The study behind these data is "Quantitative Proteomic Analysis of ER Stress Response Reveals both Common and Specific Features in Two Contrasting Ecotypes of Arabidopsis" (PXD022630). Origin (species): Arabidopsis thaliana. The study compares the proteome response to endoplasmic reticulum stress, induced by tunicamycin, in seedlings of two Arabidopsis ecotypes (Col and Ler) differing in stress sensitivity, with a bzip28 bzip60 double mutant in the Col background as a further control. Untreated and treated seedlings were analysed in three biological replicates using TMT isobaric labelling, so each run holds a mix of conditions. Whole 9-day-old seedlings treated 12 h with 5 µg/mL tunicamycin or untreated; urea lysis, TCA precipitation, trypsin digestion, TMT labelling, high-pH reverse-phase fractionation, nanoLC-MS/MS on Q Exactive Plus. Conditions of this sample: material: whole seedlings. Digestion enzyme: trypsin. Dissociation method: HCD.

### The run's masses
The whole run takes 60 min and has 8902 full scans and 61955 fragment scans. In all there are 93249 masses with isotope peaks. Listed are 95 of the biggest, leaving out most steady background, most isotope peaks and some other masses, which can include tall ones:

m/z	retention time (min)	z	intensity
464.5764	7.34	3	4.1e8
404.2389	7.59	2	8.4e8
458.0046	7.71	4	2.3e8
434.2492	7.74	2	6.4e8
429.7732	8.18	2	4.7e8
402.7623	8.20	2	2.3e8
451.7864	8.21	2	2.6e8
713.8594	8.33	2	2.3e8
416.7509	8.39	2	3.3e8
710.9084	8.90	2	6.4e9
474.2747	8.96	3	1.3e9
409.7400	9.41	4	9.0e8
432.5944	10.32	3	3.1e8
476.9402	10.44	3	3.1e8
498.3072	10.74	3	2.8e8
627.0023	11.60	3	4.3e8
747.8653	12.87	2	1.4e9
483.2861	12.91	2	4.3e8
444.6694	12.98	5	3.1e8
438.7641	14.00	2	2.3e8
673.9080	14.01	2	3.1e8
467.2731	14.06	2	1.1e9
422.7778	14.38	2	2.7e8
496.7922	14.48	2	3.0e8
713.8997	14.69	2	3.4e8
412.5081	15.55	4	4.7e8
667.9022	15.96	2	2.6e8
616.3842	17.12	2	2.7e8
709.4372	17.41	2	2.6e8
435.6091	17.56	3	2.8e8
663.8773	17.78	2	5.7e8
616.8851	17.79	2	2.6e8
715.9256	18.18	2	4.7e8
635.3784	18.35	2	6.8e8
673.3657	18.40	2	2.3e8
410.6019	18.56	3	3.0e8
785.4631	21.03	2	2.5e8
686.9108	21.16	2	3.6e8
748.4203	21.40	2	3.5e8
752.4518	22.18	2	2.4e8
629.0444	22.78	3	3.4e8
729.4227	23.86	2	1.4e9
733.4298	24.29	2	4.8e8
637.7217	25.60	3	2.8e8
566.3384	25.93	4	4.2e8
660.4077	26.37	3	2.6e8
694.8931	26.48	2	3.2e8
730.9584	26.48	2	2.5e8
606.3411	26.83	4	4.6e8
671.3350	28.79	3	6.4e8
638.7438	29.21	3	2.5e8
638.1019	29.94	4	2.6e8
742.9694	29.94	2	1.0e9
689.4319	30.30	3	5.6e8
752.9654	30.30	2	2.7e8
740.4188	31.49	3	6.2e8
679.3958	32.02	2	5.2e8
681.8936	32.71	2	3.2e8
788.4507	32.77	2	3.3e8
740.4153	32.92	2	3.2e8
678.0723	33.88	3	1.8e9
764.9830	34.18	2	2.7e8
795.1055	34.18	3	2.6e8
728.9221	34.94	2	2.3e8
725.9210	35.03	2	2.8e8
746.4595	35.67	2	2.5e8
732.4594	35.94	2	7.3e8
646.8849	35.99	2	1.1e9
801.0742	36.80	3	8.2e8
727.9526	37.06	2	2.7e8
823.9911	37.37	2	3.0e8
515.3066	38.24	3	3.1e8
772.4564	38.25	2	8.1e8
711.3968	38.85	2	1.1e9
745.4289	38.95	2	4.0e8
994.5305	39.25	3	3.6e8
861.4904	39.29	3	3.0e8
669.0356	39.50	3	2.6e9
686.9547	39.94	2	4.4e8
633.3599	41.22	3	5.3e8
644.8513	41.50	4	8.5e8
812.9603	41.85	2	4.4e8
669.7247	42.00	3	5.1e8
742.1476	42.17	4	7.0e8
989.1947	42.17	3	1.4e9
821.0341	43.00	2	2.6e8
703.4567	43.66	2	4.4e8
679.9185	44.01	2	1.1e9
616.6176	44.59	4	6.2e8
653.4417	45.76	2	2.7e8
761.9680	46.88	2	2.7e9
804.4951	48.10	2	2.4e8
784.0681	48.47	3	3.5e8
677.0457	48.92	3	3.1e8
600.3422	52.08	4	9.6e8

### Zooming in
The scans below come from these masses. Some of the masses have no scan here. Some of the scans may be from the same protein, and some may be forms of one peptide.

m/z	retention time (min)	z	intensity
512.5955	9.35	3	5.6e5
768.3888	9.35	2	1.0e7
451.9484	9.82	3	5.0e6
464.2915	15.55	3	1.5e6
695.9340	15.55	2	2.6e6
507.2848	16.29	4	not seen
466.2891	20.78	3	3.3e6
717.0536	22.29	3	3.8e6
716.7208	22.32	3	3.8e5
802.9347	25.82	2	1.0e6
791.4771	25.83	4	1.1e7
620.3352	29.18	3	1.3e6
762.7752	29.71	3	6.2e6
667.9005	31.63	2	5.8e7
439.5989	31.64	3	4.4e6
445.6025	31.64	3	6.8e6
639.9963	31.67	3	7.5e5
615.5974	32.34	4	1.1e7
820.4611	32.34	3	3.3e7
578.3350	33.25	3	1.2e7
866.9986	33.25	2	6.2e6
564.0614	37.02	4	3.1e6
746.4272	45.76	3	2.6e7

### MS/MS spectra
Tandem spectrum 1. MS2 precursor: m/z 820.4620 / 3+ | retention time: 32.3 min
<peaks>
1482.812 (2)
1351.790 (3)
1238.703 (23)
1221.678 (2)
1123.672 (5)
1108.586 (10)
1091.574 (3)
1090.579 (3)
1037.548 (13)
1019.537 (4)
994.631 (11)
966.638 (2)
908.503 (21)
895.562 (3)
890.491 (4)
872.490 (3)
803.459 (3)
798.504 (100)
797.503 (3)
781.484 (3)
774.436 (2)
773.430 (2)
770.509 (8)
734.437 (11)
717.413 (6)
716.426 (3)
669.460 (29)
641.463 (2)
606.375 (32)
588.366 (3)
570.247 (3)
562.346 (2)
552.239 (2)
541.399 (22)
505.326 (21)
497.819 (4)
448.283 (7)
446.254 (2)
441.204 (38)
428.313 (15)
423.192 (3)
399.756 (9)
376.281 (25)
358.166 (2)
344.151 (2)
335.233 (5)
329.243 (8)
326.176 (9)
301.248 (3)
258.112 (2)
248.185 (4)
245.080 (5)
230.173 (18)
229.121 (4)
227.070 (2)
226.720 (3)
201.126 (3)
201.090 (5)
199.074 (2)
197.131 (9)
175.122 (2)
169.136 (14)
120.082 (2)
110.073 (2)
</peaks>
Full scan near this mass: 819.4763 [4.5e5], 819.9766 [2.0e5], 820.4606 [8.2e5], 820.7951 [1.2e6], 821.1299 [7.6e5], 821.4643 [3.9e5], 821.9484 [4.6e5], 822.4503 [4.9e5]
Match: (tmt)-VVIQEPVEDLAESSQTEK(tmt)
Posterior probability: 99%
Source protein: Eukaryotic translation initiation factor 2 subunit beta (EIF2B, Q41969)
Assigned peaks: 798.50 -> b5, 441.20 -> int PVED, 606.38 -> y3, 669.46 -> b4, 376.28 -> y1, 1238.70 -> b9, 541.40 -> b3, 908.50 -> y6, 505.33 -> y2, 230.17 -> intact tag, 428.31 -> b2, 169.14 -> int PV-CO, 1037.55 -> y7, 734.44 -> y4, 994.63 -> b7, 1108.59 -> y8, 326.18 -> int EPV, 197.13 -> int PV, 329.24 -> b1, 770.51 -> a5, 717.41 -> y4-NH3, 201.09 -> int AE, 245.08 -> int ED, 1123.67 -> b8, 890.49 -> y6-H2O, 229.12 -> int VE, 1019.54 -> y7-H2O, 1351.79 -> b10, 201.13 -> int VE-CO, 895.56 -> b6, 716.43 -> y4-H2O, 803.46 -> y5-H2O, 781.48 -> b5-NH3, 1091.57 -> y8-H2O 13C, 588.37 -> y3-H2O, 1090.58 -> y8-H2O, 301.25 -> a1, 1221.68 -> y9, 641.46 -> a4, 258.11 -> int QE, 966.64 -> a7, 344.15 -> int VED, 358.17 -> int EDL, 227.07 -> int ED-H2O

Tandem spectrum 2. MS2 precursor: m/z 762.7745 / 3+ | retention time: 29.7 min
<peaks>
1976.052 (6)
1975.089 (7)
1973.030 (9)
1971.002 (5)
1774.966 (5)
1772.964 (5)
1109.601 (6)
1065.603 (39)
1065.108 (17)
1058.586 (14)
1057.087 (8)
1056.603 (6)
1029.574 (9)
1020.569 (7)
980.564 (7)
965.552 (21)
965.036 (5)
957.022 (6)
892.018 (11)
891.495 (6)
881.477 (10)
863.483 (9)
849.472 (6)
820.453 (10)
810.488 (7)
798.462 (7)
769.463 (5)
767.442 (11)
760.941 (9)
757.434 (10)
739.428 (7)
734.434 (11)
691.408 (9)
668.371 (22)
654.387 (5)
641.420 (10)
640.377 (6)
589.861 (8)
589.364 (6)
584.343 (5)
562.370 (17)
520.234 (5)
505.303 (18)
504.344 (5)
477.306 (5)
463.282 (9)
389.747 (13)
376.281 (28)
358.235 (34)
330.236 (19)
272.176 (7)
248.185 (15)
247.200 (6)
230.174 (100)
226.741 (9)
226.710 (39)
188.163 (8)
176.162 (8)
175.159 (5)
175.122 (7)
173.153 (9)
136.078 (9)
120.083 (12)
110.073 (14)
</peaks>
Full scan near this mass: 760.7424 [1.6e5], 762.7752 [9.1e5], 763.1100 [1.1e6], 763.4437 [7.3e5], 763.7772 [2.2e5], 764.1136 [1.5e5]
Match: (tmt)-QFYVNVEK(tmt)EEWK(tmt)
Posterior probability: 99%
Source protein: Eukaryotic initiation factor 4A-1 (EIF4A1, P41376)
Assigned peaks: 230.17 -> intact tag, 358.24 -> b1, 376.28 -> y1, 668.37 -> b3, 330.24 -> a1, 505.30 -> b2, 562.37 -> y2, 120.08 -> F immonium, 767.44 -> b4, 881.48 -> b5, 820.45 -> y4, 691.41 -> y3, 863.48 -> b5-H2O, 136.08 -> Y immonium, 798.46 -> b9++, 980.56 -> b6, 891.50 -> y10++, 1109.60 -> b7, 589.36 -> y5++, 640.38 -> a3, 965.04 -> y11++, 477.31 -> a2

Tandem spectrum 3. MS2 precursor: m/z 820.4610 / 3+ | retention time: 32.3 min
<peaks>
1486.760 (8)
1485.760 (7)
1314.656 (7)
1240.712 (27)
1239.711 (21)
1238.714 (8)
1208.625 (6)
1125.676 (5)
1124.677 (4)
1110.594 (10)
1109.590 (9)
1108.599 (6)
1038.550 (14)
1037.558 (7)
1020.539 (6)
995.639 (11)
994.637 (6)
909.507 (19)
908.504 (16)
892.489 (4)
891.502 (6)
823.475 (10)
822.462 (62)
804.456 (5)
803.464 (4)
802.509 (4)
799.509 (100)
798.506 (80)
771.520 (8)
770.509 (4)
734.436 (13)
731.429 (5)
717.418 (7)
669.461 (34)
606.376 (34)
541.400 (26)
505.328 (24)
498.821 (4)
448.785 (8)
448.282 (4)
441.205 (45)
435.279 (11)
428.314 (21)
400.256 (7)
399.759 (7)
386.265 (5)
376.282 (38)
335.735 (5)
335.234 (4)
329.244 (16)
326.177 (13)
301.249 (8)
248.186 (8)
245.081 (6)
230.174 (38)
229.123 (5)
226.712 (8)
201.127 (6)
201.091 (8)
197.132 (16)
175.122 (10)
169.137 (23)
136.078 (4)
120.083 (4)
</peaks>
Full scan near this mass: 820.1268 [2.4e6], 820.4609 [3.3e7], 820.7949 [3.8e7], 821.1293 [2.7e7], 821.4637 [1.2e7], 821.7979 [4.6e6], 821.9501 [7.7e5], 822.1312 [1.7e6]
Same precursor as scan 1 and at about the same time. Shared peaks include that scan's b7, b9, y1, y2, y3, y4, y6 and y7.
Match: (tmt)-VVIQEPVEDLAESSQTEK(tmt)
Posterior probability: 99%
Source protein: Eukaryotic translation initiation factor 2 subunit beta (EIF2B, Q41969)
Assigned peaks: 798.51 -> b5, 441.21 -> int PVED, 230.17 -> intact tag, 376.28 -> y1, 606.38 -> y3, 669.46 -> b4, 541.40 -> b3, 505.33 -> y2, 428.31 -> b2, 908.50 -> y6, 329.24 -> b1, 326.18 -> int EPV, 734.44 -> y4, 1238.71 -> b9, 301.25 -> a1, 1037.56 -> y7, 994.64 -> b7, 770.51 -> a5, 803.46 -> y5-H2O

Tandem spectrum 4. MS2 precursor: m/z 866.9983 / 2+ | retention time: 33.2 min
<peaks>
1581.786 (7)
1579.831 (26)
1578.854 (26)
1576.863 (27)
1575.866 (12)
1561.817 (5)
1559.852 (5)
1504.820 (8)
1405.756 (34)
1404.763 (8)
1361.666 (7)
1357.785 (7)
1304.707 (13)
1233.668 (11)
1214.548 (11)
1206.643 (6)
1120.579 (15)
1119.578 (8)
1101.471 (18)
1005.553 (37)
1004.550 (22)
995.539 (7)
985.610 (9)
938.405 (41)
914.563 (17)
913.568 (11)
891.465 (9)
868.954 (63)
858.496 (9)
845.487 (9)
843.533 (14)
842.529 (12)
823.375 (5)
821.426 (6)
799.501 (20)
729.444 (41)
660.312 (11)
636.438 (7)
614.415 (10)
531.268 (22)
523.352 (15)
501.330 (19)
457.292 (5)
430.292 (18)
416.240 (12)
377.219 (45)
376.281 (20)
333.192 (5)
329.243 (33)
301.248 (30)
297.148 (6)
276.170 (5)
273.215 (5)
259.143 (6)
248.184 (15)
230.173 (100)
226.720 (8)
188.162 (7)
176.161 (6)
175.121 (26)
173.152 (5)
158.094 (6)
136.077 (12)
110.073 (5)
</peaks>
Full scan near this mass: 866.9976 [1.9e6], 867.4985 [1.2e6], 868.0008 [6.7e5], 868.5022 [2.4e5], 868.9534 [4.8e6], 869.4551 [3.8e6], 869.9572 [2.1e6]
Match: (tmt)-VTALDLAASGIDTTR
Posterior probability: 99%
Source protein: Methylesterase 2 (MES2, O80476)
Assigned peaks: 230.17 -> intact tag, 377.22 -> y3, 729.44 -> b5, 329.24 -> b1, 301.25 -> a1, 175.12 -> y1, 1004.55 -> y10, 501.33 -> b3, 430.29 -> b2, 842.53 -> b6, 913.57 -> b7, 614.42 -> b4, 891.47 -> y9, 1404.76 -> y14, 1119.58 -> y11, 158.09 -> y1-NH3, 259.14 -> y2-NH3, 276.17 -> y2

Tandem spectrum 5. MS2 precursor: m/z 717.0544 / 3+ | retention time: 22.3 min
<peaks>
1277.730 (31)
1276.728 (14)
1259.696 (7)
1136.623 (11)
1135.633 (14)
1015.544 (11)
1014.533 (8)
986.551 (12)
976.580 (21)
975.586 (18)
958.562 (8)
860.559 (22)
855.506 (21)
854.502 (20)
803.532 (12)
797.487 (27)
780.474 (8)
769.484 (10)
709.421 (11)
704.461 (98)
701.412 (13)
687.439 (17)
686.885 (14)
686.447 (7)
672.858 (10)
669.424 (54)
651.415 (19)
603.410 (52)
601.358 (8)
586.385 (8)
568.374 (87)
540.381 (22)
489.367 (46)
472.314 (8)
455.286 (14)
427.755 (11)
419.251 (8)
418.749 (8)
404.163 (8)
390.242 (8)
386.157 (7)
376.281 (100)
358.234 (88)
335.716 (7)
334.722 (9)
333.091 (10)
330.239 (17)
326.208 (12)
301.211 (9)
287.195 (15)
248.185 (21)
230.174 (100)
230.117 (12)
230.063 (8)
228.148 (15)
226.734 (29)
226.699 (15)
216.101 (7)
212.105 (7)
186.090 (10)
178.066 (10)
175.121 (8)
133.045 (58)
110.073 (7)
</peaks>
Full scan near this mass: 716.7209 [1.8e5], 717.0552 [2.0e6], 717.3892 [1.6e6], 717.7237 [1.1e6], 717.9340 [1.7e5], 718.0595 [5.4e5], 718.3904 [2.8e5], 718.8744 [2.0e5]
Match: (tmt)-GAPLTQGC(cam)C(cam)N(deam)GVTNLK(tmt)
Posterior probability: 90%
Source protein: Non-specific lipid-transfer protein 2 (LTP2, Q9S7I3)
Assigned peaks: 376.28 -> y1, 230.17 -> intact tag, 704.46 -> y4, 358.23 -> b2, 568.37 -> b4, 133.05 -> C(cam) immonium, 669.42 -> b5, 603.41 -> y3, 489.37 -> y2, 797.49 -> b6, 860.56 -> y6, 540.38 -> a4, 976.58 -> y7 13C, 855.51 -> b7 13C, 854.50 -> b7, 651.42 -> b5-H2O, 975.59 -> y7, 687.44 -> y4-NH3, 330.24 -> a2, 287.20 -> b1, 1135.63 -> y8, 455.29 -> b3, 803.53 -> y5, 230.12 -> int TQ, 986.55 -> a8, 1136.62 -> y8 13C, 769.48 -> a6, 333.09 -> int C(cam)N(deam)G, 186.09 -> int QG, 586.39 -> y3-NH3, 780.47 -> b6-NH3, 1014.53 -> b8, 958.56 -> y7-NH3, 216.10 -> int TN, 686.45 -> y4-H2O, 212.11 -> int TQ-H2O

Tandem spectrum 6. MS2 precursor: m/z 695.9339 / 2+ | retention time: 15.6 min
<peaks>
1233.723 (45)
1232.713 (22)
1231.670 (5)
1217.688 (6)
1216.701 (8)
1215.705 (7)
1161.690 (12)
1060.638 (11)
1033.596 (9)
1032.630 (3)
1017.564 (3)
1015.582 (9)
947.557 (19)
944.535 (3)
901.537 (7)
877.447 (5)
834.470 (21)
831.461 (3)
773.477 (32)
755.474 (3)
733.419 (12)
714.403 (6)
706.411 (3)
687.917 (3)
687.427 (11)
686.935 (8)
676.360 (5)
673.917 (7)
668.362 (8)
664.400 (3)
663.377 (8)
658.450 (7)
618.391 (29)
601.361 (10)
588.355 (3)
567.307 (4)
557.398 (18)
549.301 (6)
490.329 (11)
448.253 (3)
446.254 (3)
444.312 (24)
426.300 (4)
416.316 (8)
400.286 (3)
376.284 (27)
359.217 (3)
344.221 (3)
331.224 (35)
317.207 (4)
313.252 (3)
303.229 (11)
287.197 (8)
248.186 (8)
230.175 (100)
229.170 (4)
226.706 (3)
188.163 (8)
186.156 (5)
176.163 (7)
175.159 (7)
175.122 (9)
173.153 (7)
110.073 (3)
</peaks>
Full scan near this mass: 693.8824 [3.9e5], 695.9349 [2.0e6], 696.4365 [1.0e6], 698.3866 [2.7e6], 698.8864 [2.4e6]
Match: (tmt)-TILTDQNK(tmt)
Posterior probability: 98%
Source protein: hypothetical protein (AT9943_LOCUS19349, A0A7G2F8C9)
Assigned peaks: 230.18 -> intact tag, 331.22 -> b1, 773.48 -> b5, 618.39 -> y3, 376.28 -> y1, 444.31 -> b2, 834.47 -> y5, 947.56 -> y6, 557.40 -> b3, 733.42 -> y4, 490.33 -> y2, 1060.64 -> y7, 303.23 -> a1, 601.36 -> y3-NH3, 1015.58 -> b7, 416.32 -> a2, 901.54 -> b6, 658.45 -> b4, 426.30 -> b2-H2O

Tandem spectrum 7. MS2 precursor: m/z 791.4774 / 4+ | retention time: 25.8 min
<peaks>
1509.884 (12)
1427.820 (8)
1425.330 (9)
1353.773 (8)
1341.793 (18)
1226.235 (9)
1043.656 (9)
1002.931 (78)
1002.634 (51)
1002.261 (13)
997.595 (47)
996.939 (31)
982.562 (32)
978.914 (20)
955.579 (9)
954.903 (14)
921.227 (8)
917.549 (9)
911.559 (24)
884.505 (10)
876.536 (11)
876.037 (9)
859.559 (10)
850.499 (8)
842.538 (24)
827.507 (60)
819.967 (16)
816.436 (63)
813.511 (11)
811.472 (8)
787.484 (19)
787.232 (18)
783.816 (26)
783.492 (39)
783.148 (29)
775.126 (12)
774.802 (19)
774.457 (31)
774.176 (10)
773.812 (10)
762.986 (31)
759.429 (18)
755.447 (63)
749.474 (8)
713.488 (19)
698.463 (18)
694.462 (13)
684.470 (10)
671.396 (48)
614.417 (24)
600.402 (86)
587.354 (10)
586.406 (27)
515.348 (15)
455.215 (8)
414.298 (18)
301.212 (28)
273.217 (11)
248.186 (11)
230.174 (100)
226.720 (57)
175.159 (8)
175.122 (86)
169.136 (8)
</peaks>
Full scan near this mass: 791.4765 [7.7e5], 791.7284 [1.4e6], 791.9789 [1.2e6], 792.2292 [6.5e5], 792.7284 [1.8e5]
Match: (tmt)-ALTVVEK(tmt)PVEEPAPAK(tmt)PASASLDR
Posterior probability: 99%
Source protein: Remorin (AXX17_At3g55530, A0A178VD02)
Assigned peaks: 230.17 -> intact tag, 175.12 -> y1, 600.40 -> b7++, 816.44 -> y8, 755.45 -> y13++, 827.51 -> b11++, 671.40 -> y11++, 783.49 -> b16+++ 13C, 982.56 -> y17++, 774.46 -> y18+++, 996.94 -> b23+++, 762.99 -> b10++, 783.15 -> b16+++, 301.21 -> b1, 783.82 -> b16+++ 13C2, 614.42 -> b4, 842.54 -> b6, 911.56 -> b13++, 713.49 -> b5, 774.80 -> y18+++ 13C, 787.48 -> p-NH3++++ 13C, 1341.79 -> y11, 698.46 -> b9++, 787.23 -> p-NH3++++, 414.30 -> b2, 819.97 -> y14++, 515.35 -> b3, 954.90 -> y23+++, 694.46 -> int PAPAK(tmt), 1509.88 -> y13, 775.13 -> y18+++ 13C2, 273.22 -> a1, 876.54 -> b12++ 13C, 587.35 -> y9++, 876.04 -> b12++, 455.22 -> int PVEE, 850.50 -> y20+++

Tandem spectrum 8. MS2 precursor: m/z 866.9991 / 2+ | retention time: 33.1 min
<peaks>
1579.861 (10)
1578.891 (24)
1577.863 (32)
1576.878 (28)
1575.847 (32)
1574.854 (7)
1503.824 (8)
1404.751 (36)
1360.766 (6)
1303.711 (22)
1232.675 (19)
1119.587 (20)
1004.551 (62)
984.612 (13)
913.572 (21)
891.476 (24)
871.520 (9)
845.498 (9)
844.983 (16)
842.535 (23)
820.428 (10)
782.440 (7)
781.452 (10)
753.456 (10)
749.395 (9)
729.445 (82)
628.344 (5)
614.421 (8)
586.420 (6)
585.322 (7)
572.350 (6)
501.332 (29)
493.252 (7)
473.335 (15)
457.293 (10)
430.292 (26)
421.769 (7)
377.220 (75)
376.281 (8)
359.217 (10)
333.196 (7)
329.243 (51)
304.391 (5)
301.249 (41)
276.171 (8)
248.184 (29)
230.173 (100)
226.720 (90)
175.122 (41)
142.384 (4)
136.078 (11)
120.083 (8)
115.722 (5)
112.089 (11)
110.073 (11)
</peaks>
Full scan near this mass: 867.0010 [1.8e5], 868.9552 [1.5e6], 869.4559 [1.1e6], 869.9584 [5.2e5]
The same precursor as scan 4 and at about the same time. Recurring here: scan 4's b7, y1, y2, y3, y9, y10, y11 and y14.
Match: (tmt)-VTALDLAASGIDTTR
Posterior probability: 99%
Source protein: Methylesterase 2 (MES2, O80476)
Assigned peaks: 230.17 -> intact tag, 729.45 -> b5, 377.22 -> y3, 1004.55 -> y10, 329.24 -> b1, 301.25 -> a1, 175.12 -> y1, 1404.75 -> y14, 501.33 -> b3, 430.29 -> b2, 891.48 -> y9, 842.54 -> b6, 1303.71 -> y13, 913.57 -> b7, 1119.59 -> y11, 1232.68 -> y12, 473.34 -> a3, 984.61 -> b8, 112.09 -> R-NH3 immonium, 820.43 -> y8, 359.22 -> y3-H2O, 749.40 -> y7, 276.17 -> y2, 614.42 -> b4, 586.42 -> a4

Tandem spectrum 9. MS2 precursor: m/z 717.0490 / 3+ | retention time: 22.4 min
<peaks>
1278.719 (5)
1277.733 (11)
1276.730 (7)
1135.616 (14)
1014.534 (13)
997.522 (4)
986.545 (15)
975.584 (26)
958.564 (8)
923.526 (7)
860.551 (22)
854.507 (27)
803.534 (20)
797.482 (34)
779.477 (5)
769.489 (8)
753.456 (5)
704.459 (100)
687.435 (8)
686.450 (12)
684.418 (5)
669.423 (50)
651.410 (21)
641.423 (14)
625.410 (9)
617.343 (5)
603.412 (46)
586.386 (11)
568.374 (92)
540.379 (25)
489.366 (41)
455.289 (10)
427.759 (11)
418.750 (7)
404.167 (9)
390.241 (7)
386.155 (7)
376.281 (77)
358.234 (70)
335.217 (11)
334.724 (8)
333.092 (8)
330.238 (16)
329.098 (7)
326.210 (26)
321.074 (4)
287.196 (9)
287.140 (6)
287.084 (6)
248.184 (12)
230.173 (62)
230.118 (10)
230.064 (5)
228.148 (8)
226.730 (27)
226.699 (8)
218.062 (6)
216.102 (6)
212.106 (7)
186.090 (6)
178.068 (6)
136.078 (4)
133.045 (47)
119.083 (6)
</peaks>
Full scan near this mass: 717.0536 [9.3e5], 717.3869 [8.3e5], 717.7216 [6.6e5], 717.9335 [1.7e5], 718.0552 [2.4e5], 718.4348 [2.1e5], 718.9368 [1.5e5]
Same precursor as scan 5 and at about the same time. Shared peaks include that scan's y1, y2, y3, y4, y5, y6, y7 and y8.
Match: (tmt)-GAPLTQGC(cam)C(cam)N(deam)GVTNLK(tmt)
Posterior probability: 99%
Source protein: Non-specific lipid-transfer protein 2 (LTP2, Q9S7I3)
Assigned peaks: 704.46 -> y4, 568.37 -> b4, 376.28 -> y1, 358.23 -> b2, 230.17 -> intact tag, 669.42 -> b5, 133.05 -> C(cam) immonium, 603.41 -> y3, 489.37 -> y2, 797.48 -> b6, 854.51 -> b7, 975.58 -> y7, 540.38 -> a4, 860.55 -> y6, 651.41 -> b5-H2O, 803.53 -> y5, 330.24 -> a2, 986.55 -> a8, 1135.62 -> y8, 641.42 -> a5, 1014.53 -> b8, 686.45 -> y4-H2O, 586.39 -> y3-NH3, 455.29 -> b3, 230.12 -> int TQ, 287.20 -> b1, 769.49 -> a6, 333.09 -> int C(cam)N(deam)G, 958.56 -> y7-NH3, 687.44 -> y4-NH3, 212.11 -> int TQ-H2O, 218.06 -> int GC(cam), 216.10 -> int TN, 287.14 -> int TQG, 186.09 -> int QG, 779.48 -> b6-H2O, 321.07 -> int C(cam)C(cam), 997.52 -> b8-NH3

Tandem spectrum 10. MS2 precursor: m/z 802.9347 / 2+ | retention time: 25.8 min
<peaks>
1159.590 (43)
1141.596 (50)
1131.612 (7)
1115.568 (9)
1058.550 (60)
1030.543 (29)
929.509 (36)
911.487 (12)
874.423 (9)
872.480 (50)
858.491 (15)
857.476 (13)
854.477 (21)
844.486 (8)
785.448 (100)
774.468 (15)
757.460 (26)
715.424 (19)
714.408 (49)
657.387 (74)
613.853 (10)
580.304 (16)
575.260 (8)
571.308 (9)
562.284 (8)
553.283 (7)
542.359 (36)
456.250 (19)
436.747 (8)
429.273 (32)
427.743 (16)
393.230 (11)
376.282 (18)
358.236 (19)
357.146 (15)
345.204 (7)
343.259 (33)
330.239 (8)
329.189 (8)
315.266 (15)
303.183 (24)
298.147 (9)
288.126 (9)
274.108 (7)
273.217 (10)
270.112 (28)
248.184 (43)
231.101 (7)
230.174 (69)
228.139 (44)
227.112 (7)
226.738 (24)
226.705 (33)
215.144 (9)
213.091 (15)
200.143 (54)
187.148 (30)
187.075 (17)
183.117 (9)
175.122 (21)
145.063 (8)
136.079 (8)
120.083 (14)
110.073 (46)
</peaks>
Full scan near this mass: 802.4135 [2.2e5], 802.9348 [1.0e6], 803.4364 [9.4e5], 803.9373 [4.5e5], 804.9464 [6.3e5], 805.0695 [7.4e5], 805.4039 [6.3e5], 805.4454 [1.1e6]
Match: (tmt)-QALDGASGETINLS
Posterior probability: 99%
Source protein: YTH domain-containing protein ECT1 (ECT1, Q3MK94)
Assigned peaks: 785.45 -> b6, 657.39 -> b4, 230.17 -> intact tag, 1058.55 -> b9, 200.14 -> int IN-CO, 872.48 -> b7, 1141.60 -> b10-H2O, 714.41 -> b5, 228.14 -> int IN, 1159.59 -> b10, 929.51 -> b8, 542.36 -> b3, 429.27 -> b2, 187.15 -> int TI-CO, 1030.54 -> a9, 270.11 -> int GET-H2O, 757.46 -> a6, 854.48 -> b7-H2O, 358.24 -> b1, 187.08 -> int GE, 213.09 -> int ET-H2O, 911.49 -> b8-H2O, 288.13 -> int GET, 874.42 -> y9-NH3, 215.14 -> int TI, 145.06 -> int SG, 844.49 -> a7, 329.19 -> int TIN, 330.24 -> a1, 1131.61 -> a10, 231.10 -> int ET, 274.11 -> int SGE

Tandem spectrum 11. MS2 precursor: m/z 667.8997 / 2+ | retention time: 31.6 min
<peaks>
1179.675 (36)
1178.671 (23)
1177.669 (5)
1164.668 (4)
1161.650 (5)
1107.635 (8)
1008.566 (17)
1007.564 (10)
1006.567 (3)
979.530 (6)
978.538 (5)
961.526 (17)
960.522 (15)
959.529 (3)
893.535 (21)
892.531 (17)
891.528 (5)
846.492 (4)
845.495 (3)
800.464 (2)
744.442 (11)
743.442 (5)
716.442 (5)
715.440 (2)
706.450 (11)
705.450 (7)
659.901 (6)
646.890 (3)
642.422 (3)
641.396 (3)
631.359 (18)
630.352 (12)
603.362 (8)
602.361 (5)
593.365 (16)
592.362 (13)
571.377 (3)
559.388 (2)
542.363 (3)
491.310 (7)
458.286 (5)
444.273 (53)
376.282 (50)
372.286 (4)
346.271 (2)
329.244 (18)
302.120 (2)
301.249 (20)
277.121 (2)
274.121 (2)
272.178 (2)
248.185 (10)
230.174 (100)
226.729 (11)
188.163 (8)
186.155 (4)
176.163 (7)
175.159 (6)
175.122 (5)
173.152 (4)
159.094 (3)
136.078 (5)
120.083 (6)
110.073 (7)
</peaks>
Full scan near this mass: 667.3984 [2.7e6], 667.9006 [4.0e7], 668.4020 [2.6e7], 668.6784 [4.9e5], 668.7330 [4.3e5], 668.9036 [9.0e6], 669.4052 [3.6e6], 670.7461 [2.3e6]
Match: (tmt)-VDWLTDK(tmt)
Posterior probability: 99%
Source protein: Eukaryotic initiation factor 4A-1 (EIF4A1, P41376) (or a close relative)
Assigned peaks: 230.17 -> intact tag, 444.27 -> b2, 376.28 -> y1, 301.25 -> a1, 329.24 -> b1, 592.36 -> y3, 630.35 -> b3, 705.45 -> y4, 491.31 -> y2, 891.53 -> y5, 743.44 -> b4, 602.36 -> a3, 159.09 -> W immonium, 1006.57 -> y6, 715.44 -> a4

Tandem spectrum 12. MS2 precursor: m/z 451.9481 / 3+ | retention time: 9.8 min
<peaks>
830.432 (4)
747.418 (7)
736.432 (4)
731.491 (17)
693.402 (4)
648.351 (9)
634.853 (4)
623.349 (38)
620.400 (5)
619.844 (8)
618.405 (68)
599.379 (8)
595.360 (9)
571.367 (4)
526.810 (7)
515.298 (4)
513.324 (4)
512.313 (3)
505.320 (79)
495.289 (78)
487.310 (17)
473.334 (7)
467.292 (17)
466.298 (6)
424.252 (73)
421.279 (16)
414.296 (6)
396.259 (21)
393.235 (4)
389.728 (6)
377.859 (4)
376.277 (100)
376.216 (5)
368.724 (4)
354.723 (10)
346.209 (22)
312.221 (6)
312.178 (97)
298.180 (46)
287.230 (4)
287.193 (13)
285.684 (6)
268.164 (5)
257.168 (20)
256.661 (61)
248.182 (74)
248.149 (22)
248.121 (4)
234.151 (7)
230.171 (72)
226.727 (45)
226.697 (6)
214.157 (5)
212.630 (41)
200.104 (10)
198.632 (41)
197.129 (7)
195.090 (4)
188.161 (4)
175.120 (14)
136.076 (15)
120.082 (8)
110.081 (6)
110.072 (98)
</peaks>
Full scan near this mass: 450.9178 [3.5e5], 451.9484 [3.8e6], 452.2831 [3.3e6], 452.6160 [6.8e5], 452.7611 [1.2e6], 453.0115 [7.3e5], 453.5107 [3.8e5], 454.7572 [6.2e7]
Match: (tmt)-GHAQILEK(tmt)
Posterior probability: 90%
Source protein: hypothetical protein (AT9943_LOCUS16149, A0A7G2EYX9) (or a close relative)
Assigned peaks: 376.28 -> y1, 110.07 -> H immonium, 312.18 -> b4++, 505.32 -> y2, 495.29 -> b3, 424.25 -> b2, 230.17 -> intact tag, 618.41 -> y3, 212.63 -> b2++, 623.35 -> b4, 248.15 -> b3++, 396.26 -> a2, 467.29 -> a3, 487.31 -> y2-H2O, 731.49 -> y4, 287.19 -> b1, 200.10 -> int AQ, 595.36 -> a4, 736.43 -> b5, 368.72 -> b5++

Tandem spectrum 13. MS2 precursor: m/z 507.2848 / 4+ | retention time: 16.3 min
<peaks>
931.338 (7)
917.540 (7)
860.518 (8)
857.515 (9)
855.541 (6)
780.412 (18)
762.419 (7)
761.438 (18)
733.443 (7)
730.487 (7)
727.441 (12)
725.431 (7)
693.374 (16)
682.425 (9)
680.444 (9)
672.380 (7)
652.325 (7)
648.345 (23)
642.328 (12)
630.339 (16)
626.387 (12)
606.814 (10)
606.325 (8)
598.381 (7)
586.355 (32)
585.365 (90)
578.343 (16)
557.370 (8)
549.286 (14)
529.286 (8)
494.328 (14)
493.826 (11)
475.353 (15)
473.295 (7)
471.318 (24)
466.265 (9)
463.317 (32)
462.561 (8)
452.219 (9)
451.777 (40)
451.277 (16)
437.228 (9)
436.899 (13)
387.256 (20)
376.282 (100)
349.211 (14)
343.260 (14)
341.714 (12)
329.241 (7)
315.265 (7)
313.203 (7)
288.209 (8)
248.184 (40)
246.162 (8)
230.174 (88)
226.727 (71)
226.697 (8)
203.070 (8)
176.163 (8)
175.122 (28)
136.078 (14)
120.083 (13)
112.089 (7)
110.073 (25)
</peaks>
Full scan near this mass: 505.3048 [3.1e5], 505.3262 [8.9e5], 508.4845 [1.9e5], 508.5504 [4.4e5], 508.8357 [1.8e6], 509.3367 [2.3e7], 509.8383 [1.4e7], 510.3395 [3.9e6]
Match: (tmt)-IQNPPPEQISDDSK(tmt)
Posterior probability: 98%
Source protein: Remorin (AXX17_At3g55530, A0A178VD02)
Assigned peaks: 376.28 -> y1, 585.37 -> b3, 230.17 -> intact tag, 463.32 -> y2, 471.32 -> b2, 780.41 -> y5, 578.34 -> y3, 693.37 -> y4, 343.26 -> b1, 437.23 -> int QNPP, 452.22 -> int PPEQ, 682.43 -> b4, 557.37 -> a3, 315.27 -> a1

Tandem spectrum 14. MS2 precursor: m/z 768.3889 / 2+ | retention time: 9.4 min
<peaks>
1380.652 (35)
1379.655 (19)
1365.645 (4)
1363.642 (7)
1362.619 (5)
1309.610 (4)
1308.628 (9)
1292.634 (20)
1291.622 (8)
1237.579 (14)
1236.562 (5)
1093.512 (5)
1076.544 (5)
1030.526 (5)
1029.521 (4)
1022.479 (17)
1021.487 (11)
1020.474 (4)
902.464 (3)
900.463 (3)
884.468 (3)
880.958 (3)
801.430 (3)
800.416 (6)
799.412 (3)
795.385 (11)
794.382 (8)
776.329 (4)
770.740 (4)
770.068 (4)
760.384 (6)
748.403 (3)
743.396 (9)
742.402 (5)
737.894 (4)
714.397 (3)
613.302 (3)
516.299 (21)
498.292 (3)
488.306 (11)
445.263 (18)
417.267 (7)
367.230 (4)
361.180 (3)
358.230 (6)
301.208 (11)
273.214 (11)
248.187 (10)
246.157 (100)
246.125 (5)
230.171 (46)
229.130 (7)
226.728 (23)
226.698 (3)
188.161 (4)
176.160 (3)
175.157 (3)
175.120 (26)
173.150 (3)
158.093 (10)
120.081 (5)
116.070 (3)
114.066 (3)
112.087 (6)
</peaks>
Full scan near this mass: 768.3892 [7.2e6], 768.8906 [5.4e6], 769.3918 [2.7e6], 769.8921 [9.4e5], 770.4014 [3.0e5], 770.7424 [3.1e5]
Match: (tmt)-AGSAPEGTQFDAR
Posterior probability: 90%
Source protein: Eukaryotic initiation factor 4A-1 (EIF4A1, P41376)
Assigned peaks: 246.16 -> y2, 230.17 -> intact tag, 175.12 -> y1, 516.30 -> b4, 445.26 -> b3, 488.31 -> a4, 273.21 -> a1, 301.21 -> b1, 158.09 -> y1-NH3, 794.38 -> y7, 417.27 -> a3, 229.13 -> y2-NH3, 358.23 -> b2, 112.09 -> R-NH3 immonium, 742.40 -> b6, 120.08 -> F immonium, 1020.47 -> y9, 498.29 -> b4-H2O, 799.41 -> b7, 714.40 -> a6, 900.46 -> b8, 361.18 -> y3

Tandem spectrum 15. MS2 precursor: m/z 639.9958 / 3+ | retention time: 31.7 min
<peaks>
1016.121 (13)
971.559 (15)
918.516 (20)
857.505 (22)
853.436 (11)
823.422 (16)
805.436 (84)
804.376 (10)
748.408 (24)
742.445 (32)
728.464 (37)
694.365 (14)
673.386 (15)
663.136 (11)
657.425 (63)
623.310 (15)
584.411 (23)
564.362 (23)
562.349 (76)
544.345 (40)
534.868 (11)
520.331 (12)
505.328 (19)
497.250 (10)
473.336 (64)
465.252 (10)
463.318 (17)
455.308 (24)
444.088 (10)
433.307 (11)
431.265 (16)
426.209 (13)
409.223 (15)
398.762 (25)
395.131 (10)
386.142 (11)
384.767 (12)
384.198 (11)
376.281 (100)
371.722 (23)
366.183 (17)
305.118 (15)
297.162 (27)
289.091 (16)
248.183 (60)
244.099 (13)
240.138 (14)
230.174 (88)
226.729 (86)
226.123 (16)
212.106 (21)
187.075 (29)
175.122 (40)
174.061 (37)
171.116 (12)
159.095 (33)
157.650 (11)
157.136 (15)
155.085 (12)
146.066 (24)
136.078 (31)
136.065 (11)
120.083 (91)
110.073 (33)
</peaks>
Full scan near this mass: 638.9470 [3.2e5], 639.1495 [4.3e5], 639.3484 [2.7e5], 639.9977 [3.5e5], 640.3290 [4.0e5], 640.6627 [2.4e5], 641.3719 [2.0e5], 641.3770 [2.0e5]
Match: (ac)-MDPAGASVASAIGGEGEK(tmt)
Posterior probability: 99%
Source protein: AD domain-containing protein (At1g24050, A0A178WHV7)
Assigned peaks: 376.28 -> y1, 230.17 -> intact tag, 805.44 -> y6, 562.35 -> y3, 544.35 -> y3-H2O, 174.06 -> b1, 297.16 -> int PAGA, 748.41 -> y5, 146.07 -> a1, 918.52 -> y7, 505.33 -> y2, 289.09 -> b2, 226.12 -> int PAG, 971.56 -> y8-H2O, 673.39 -> y4-H2O, 694.37 -> y13-NH3++, 244.10 -> int GGE, 386.14 -> b3, 384.20 -> int PAGAS

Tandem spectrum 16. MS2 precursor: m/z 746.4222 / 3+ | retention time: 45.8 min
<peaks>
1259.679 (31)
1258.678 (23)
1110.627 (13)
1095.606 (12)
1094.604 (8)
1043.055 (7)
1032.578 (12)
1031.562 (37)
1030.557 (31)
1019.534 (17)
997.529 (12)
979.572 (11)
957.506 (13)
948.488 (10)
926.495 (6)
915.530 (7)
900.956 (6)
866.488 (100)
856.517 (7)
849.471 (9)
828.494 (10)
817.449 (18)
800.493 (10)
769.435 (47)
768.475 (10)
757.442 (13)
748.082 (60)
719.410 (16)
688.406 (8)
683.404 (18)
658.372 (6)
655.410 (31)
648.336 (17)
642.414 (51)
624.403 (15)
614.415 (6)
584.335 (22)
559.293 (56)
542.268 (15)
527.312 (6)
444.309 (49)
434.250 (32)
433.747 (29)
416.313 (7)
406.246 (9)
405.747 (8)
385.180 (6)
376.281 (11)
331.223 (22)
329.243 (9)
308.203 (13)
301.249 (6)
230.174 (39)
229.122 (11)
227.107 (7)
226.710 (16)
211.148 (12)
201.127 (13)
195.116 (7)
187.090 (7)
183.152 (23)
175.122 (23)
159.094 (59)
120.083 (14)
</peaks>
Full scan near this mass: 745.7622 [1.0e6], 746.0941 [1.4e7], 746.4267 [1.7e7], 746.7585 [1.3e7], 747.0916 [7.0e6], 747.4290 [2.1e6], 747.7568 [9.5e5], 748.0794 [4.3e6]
Match: (tmt)-TLPTWSDIDLPPIPSAER
Posterior probability: 99%
Source protein: hypothetical protein (AT9943_LOCUS16149, A0A7G2EYX9)
Assigned peaks: 866.49 -> y8, 159.09 -> W immonium, 559.29 -> y5, 642.41 -> b4, 444.31 -> b2, 769.44 -> y7, 230.17 -> intact tag, 1031.56 -> b7 13C, 434.25 -> y8++ 13C, 1259.68 -> b9 13C, 1030.56 -> b7, 433.75 -> y8++, 1258.68 -> b9, 175.12 -> y1, 183.15 -> int LP-CO, 331.22 -> b1, 624.40 -> b4-H2O, 542.27 -> y5-NH3, 308.20 -> int LPP, 201.13 -> int DI-CO, 1032.58 -> b7 13C2, 211.15 -> int LP, 979.57 -> y9, 229.12 -> int DI, 800.49 -> a5, 828.49 -> b5, 1094.60 -> y10, 195.12 -> int PP, 416.31 -> a2, 915.53 -> b6, 614.42 -> a4, 385.18 -> int PSAE

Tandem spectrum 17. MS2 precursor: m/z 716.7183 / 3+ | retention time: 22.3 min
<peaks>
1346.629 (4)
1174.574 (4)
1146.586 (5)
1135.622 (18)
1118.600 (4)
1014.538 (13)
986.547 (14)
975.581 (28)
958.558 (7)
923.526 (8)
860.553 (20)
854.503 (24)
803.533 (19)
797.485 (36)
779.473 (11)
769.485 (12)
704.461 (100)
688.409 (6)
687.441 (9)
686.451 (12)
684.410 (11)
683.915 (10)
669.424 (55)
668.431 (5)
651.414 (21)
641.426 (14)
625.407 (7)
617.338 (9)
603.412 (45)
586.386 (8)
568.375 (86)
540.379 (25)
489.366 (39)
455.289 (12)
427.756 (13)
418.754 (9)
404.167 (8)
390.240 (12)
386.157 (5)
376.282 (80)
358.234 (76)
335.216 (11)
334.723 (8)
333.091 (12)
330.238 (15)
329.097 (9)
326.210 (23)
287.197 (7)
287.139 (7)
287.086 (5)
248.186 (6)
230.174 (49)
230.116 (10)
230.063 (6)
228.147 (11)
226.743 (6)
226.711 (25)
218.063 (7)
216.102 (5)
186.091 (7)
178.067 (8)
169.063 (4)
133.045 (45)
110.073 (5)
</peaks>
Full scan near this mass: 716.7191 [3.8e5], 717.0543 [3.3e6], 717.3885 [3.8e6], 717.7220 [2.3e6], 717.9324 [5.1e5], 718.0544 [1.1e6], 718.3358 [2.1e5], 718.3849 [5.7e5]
Against scan 9, the neutral mass is about 0.99 Da lighter. Recurring here: scan 9's b7, b8, y1, y2, y3, y4, y5 and y6.
Match: (tmt)-GAPLTQGC(cam)C(cam)NGVTNLK(tmt)
Posterior probability: 99%
Source protein: Non-specific lipid-transfer protein 2 (LTP2, Q9S7I3)
Assigned peaks: 704.46 -> y4, 568.38 -> b4, 376.28 -> y1, 358.23 -> b2, 669.42 -> b5, 230.17 -> intact tag, 133.05 -> C(cam) immonium, 603.41 -> y3, 489.37 -> y2, 797.49 -> b6, 540.38 -> a4, 854.50 -> b7, 651.41 -> b5-H2O, 860.55 -> y6, 803.53 -> y5, 330.24 -> a2, 986.55 -> a8, 641.43 -> a5, 1014.54 -> b8, 769.49 -> a6, 455.29 -> b3, 686.45 -> y4-H2O, 779.47 -> b6-H2O, 230.12 -> int TQ, 687.44 -> y4-NH3, 586.39 -> y3-NH3, 186.09 -> int QG, 287.14 -> int TQG, 218.06 -> int GC(cam), 287.20 -> b1, 216.10 -> int TN, 1146.59 -> a9, 1174.57 -> b9

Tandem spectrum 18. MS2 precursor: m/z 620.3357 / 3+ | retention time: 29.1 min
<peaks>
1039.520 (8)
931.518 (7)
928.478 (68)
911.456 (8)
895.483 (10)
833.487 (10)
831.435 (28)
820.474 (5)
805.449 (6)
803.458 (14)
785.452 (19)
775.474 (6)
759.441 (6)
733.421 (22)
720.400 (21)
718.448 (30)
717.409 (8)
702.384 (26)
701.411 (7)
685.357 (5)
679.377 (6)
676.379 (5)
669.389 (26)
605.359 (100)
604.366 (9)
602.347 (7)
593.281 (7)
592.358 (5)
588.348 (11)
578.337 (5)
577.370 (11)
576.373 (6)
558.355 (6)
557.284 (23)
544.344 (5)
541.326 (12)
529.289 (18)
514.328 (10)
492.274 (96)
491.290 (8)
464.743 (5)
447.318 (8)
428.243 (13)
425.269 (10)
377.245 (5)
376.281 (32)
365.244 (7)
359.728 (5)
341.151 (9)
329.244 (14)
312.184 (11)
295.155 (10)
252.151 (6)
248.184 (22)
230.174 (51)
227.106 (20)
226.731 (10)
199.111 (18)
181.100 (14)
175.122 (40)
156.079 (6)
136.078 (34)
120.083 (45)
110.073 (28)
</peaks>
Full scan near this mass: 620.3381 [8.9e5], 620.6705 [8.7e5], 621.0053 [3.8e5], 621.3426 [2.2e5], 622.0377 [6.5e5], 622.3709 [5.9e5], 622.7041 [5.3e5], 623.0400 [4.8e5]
Match: (tmt)-FDLPTQPENYLHR
Posterior probability: 99%
Source protein: Eukaryotic initiation factor 4A-1 (EIF4A1, P41376) (or a close relative)
Assigned peaks: 605.36 -> b3, 492.27 -> b2, 928.48 -> y7, 230.17 -> intact tag, 120.08 -> F immonium, 175.12 -> y1, 136.08 -> Y immonium, 110.07 -> H immonium, 702.38 -> y5, 227.11 -> int PE, 785.45 -> b5-H2O, 199.11 -> int PT, 803.46 -> b5, 181.10 -> int PT-H2O, 577.37 -> a3, 312.18 -> y2, 425.27 -> y3, 295.16 -> y2-NH3, 341.15 -> int PEN, 911.46 -> y7-NH3, 1039.52 -> y8-NH3, 931.52 -> b6, 775.47 -> a5, 377.25 -> b1, 464.74 -> y7++, 685.36 -> y5-NH3

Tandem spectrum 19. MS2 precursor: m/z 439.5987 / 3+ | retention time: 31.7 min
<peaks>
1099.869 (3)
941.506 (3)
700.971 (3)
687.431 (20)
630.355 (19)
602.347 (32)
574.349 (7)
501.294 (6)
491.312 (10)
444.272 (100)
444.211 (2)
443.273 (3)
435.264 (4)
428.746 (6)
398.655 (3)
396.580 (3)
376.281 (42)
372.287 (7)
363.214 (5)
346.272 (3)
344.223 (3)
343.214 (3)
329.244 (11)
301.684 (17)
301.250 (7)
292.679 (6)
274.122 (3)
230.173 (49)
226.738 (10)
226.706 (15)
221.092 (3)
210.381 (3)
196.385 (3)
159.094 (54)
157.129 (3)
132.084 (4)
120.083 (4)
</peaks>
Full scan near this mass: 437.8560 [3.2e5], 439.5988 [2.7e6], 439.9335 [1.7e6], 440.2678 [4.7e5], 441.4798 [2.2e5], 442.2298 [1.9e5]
Relative to scan 11, this peptide measures about 18.01 Da lighter. The peaks in common include scan 11's b1, b2, b3, y1 and y2. Moved by the same mass: scan 11's y3 to 574.35, y4 to 687.43.
Match: (tmt)-VDWLT(-h2o)DK(tmt)
Posterior probability: 85%
Source protein: Eukaryotic initiation factor 4A-1 (EIF4A1, P41376) (or a close relative)
Assigned peaks: 444.27 -> b2, 159.09 -> W immonium, 230.17 -> intact tag, 376.28 -> y1, 687.43 -> y4, 630.36 -> b3, 329.24 -> b1, 491.31 -> y2, 301.25 -> a1, 574.35 -> y3, 428.75 -> y5-NH3++, 941.51 -> b6, 344.22 -> y4++

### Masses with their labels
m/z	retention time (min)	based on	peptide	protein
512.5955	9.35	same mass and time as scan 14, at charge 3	(tmt)-AGSAPEGTQFDAR	EIF4A1
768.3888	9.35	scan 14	(tmt)-AGSAPEGTQFDAR	EIF4A1
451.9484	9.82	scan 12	(tmt)-GHAQILEK(tmt)	hypothetical protein (A0A7G2EYX9) (or a close relative)
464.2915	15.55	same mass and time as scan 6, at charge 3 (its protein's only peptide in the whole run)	(tmt)-TILTDQNK(tmt)	hypothetical protein (A0A7G2F8C9) (rests on one peptide)
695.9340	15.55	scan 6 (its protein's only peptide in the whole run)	(tmt)-TILTDQNK(tmt)	hypothetical protein (A0A7G2F8C9) (rests on one peptide)
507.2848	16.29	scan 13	(tmt)-IQNPPPEQISDDSK(tmt)	Remorin (A0A178VD02)
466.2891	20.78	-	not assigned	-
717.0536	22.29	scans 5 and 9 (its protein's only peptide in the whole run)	(tmt)-GAPLTQGC(cam)C(cam)N(deam)GVTNLK(tmt)	LTP2 (rests on one peptide)
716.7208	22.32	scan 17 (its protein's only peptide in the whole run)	(tmt)-GAPLTQGC(cam)C(cam)NGVTNLK(tmt)	LTP2 (rests on one peptide)
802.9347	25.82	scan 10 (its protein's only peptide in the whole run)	(tmt)-QALDGASGETINLS	ECT1 (rests on one peptide)
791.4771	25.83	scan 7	(tmt)-ALTVVEK(tmt)PVEEPAPAK(tmt)PASASLDR	Remorin (A0A178VD02)
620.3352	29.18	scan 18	(tmt)-FDLPTQPENYLHR	EIF4A1 (or a close relative)
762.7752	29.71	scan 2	(tmt)-QFYVNVEK(tmt)EEWK(tmt)	EIF4A1
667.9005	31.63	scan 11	(tmt)-VDWLTDK(tmt)	EIF4A1 (or a close relative)
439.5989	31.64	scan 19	(tmt)-VDWLT(-h2o)DK(tmt)	EIF4A1 (or a close relative)
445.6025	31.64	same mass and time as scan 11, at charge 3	(tmt)-VDWLTDK(tmt)	EIF4A1 (or a close relative)
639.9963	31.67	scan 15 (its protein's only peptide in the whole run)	(ac)-MDPAGASVASAIGGEGEK(tmt)	AD domain-containing protein (A0A178WHV7) (rests on one peptide)
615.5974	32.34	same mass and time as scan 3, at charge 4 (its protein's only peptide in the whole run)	(tmt)-VVIQEPVEDLAESSQTEK(tmt)	EIF2B (rests on one peptide)
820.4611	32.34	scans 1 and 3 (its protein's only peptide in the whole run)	(tmt)-VVIQEPVEDLAESSQTEK(tmt)	EIF2B (rests on one peptide)
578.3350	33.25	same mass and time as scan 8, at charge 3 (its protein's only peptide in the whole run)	(tmt)-VTALDLAASGIDTTR	MES2 (rests on one peptide)
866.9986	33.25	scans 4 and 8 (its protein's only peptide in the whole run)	(tmt)-VTALDLAASGIDTTR	MES2 (rests on one peptide)
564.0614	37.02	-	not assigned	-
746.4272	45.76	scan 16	(tmt)-TLPTWSDIDLPPIPSAER	hypothetical protein (A0A7G2EYX9)

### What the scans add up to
- Scans 2, 11, 14, 18 and 19: 4 peptides of Eukaryotic initiation factor 4A-1 (EIF4A1, P41376). These scans cover residues 2-14, 254-265, 291-297 and 353-365 of its 412 residues. 2 of the peptides could also come from a close relative.
- Scans 7 and 13: 2 peptides of Remorin (AXX17_At3g55530, A0A178VD02). These scans cover residues 54-91 of its 212 residues.
- Scans 12 and 16: 2 peptides of hypothetical protein (AT9943_LOCUS16149, A0A7G2EYX9). These scans cover residues 217-224 and 1012-1029 of its 1097 residues. 1 of the peptides could also come from a close relative.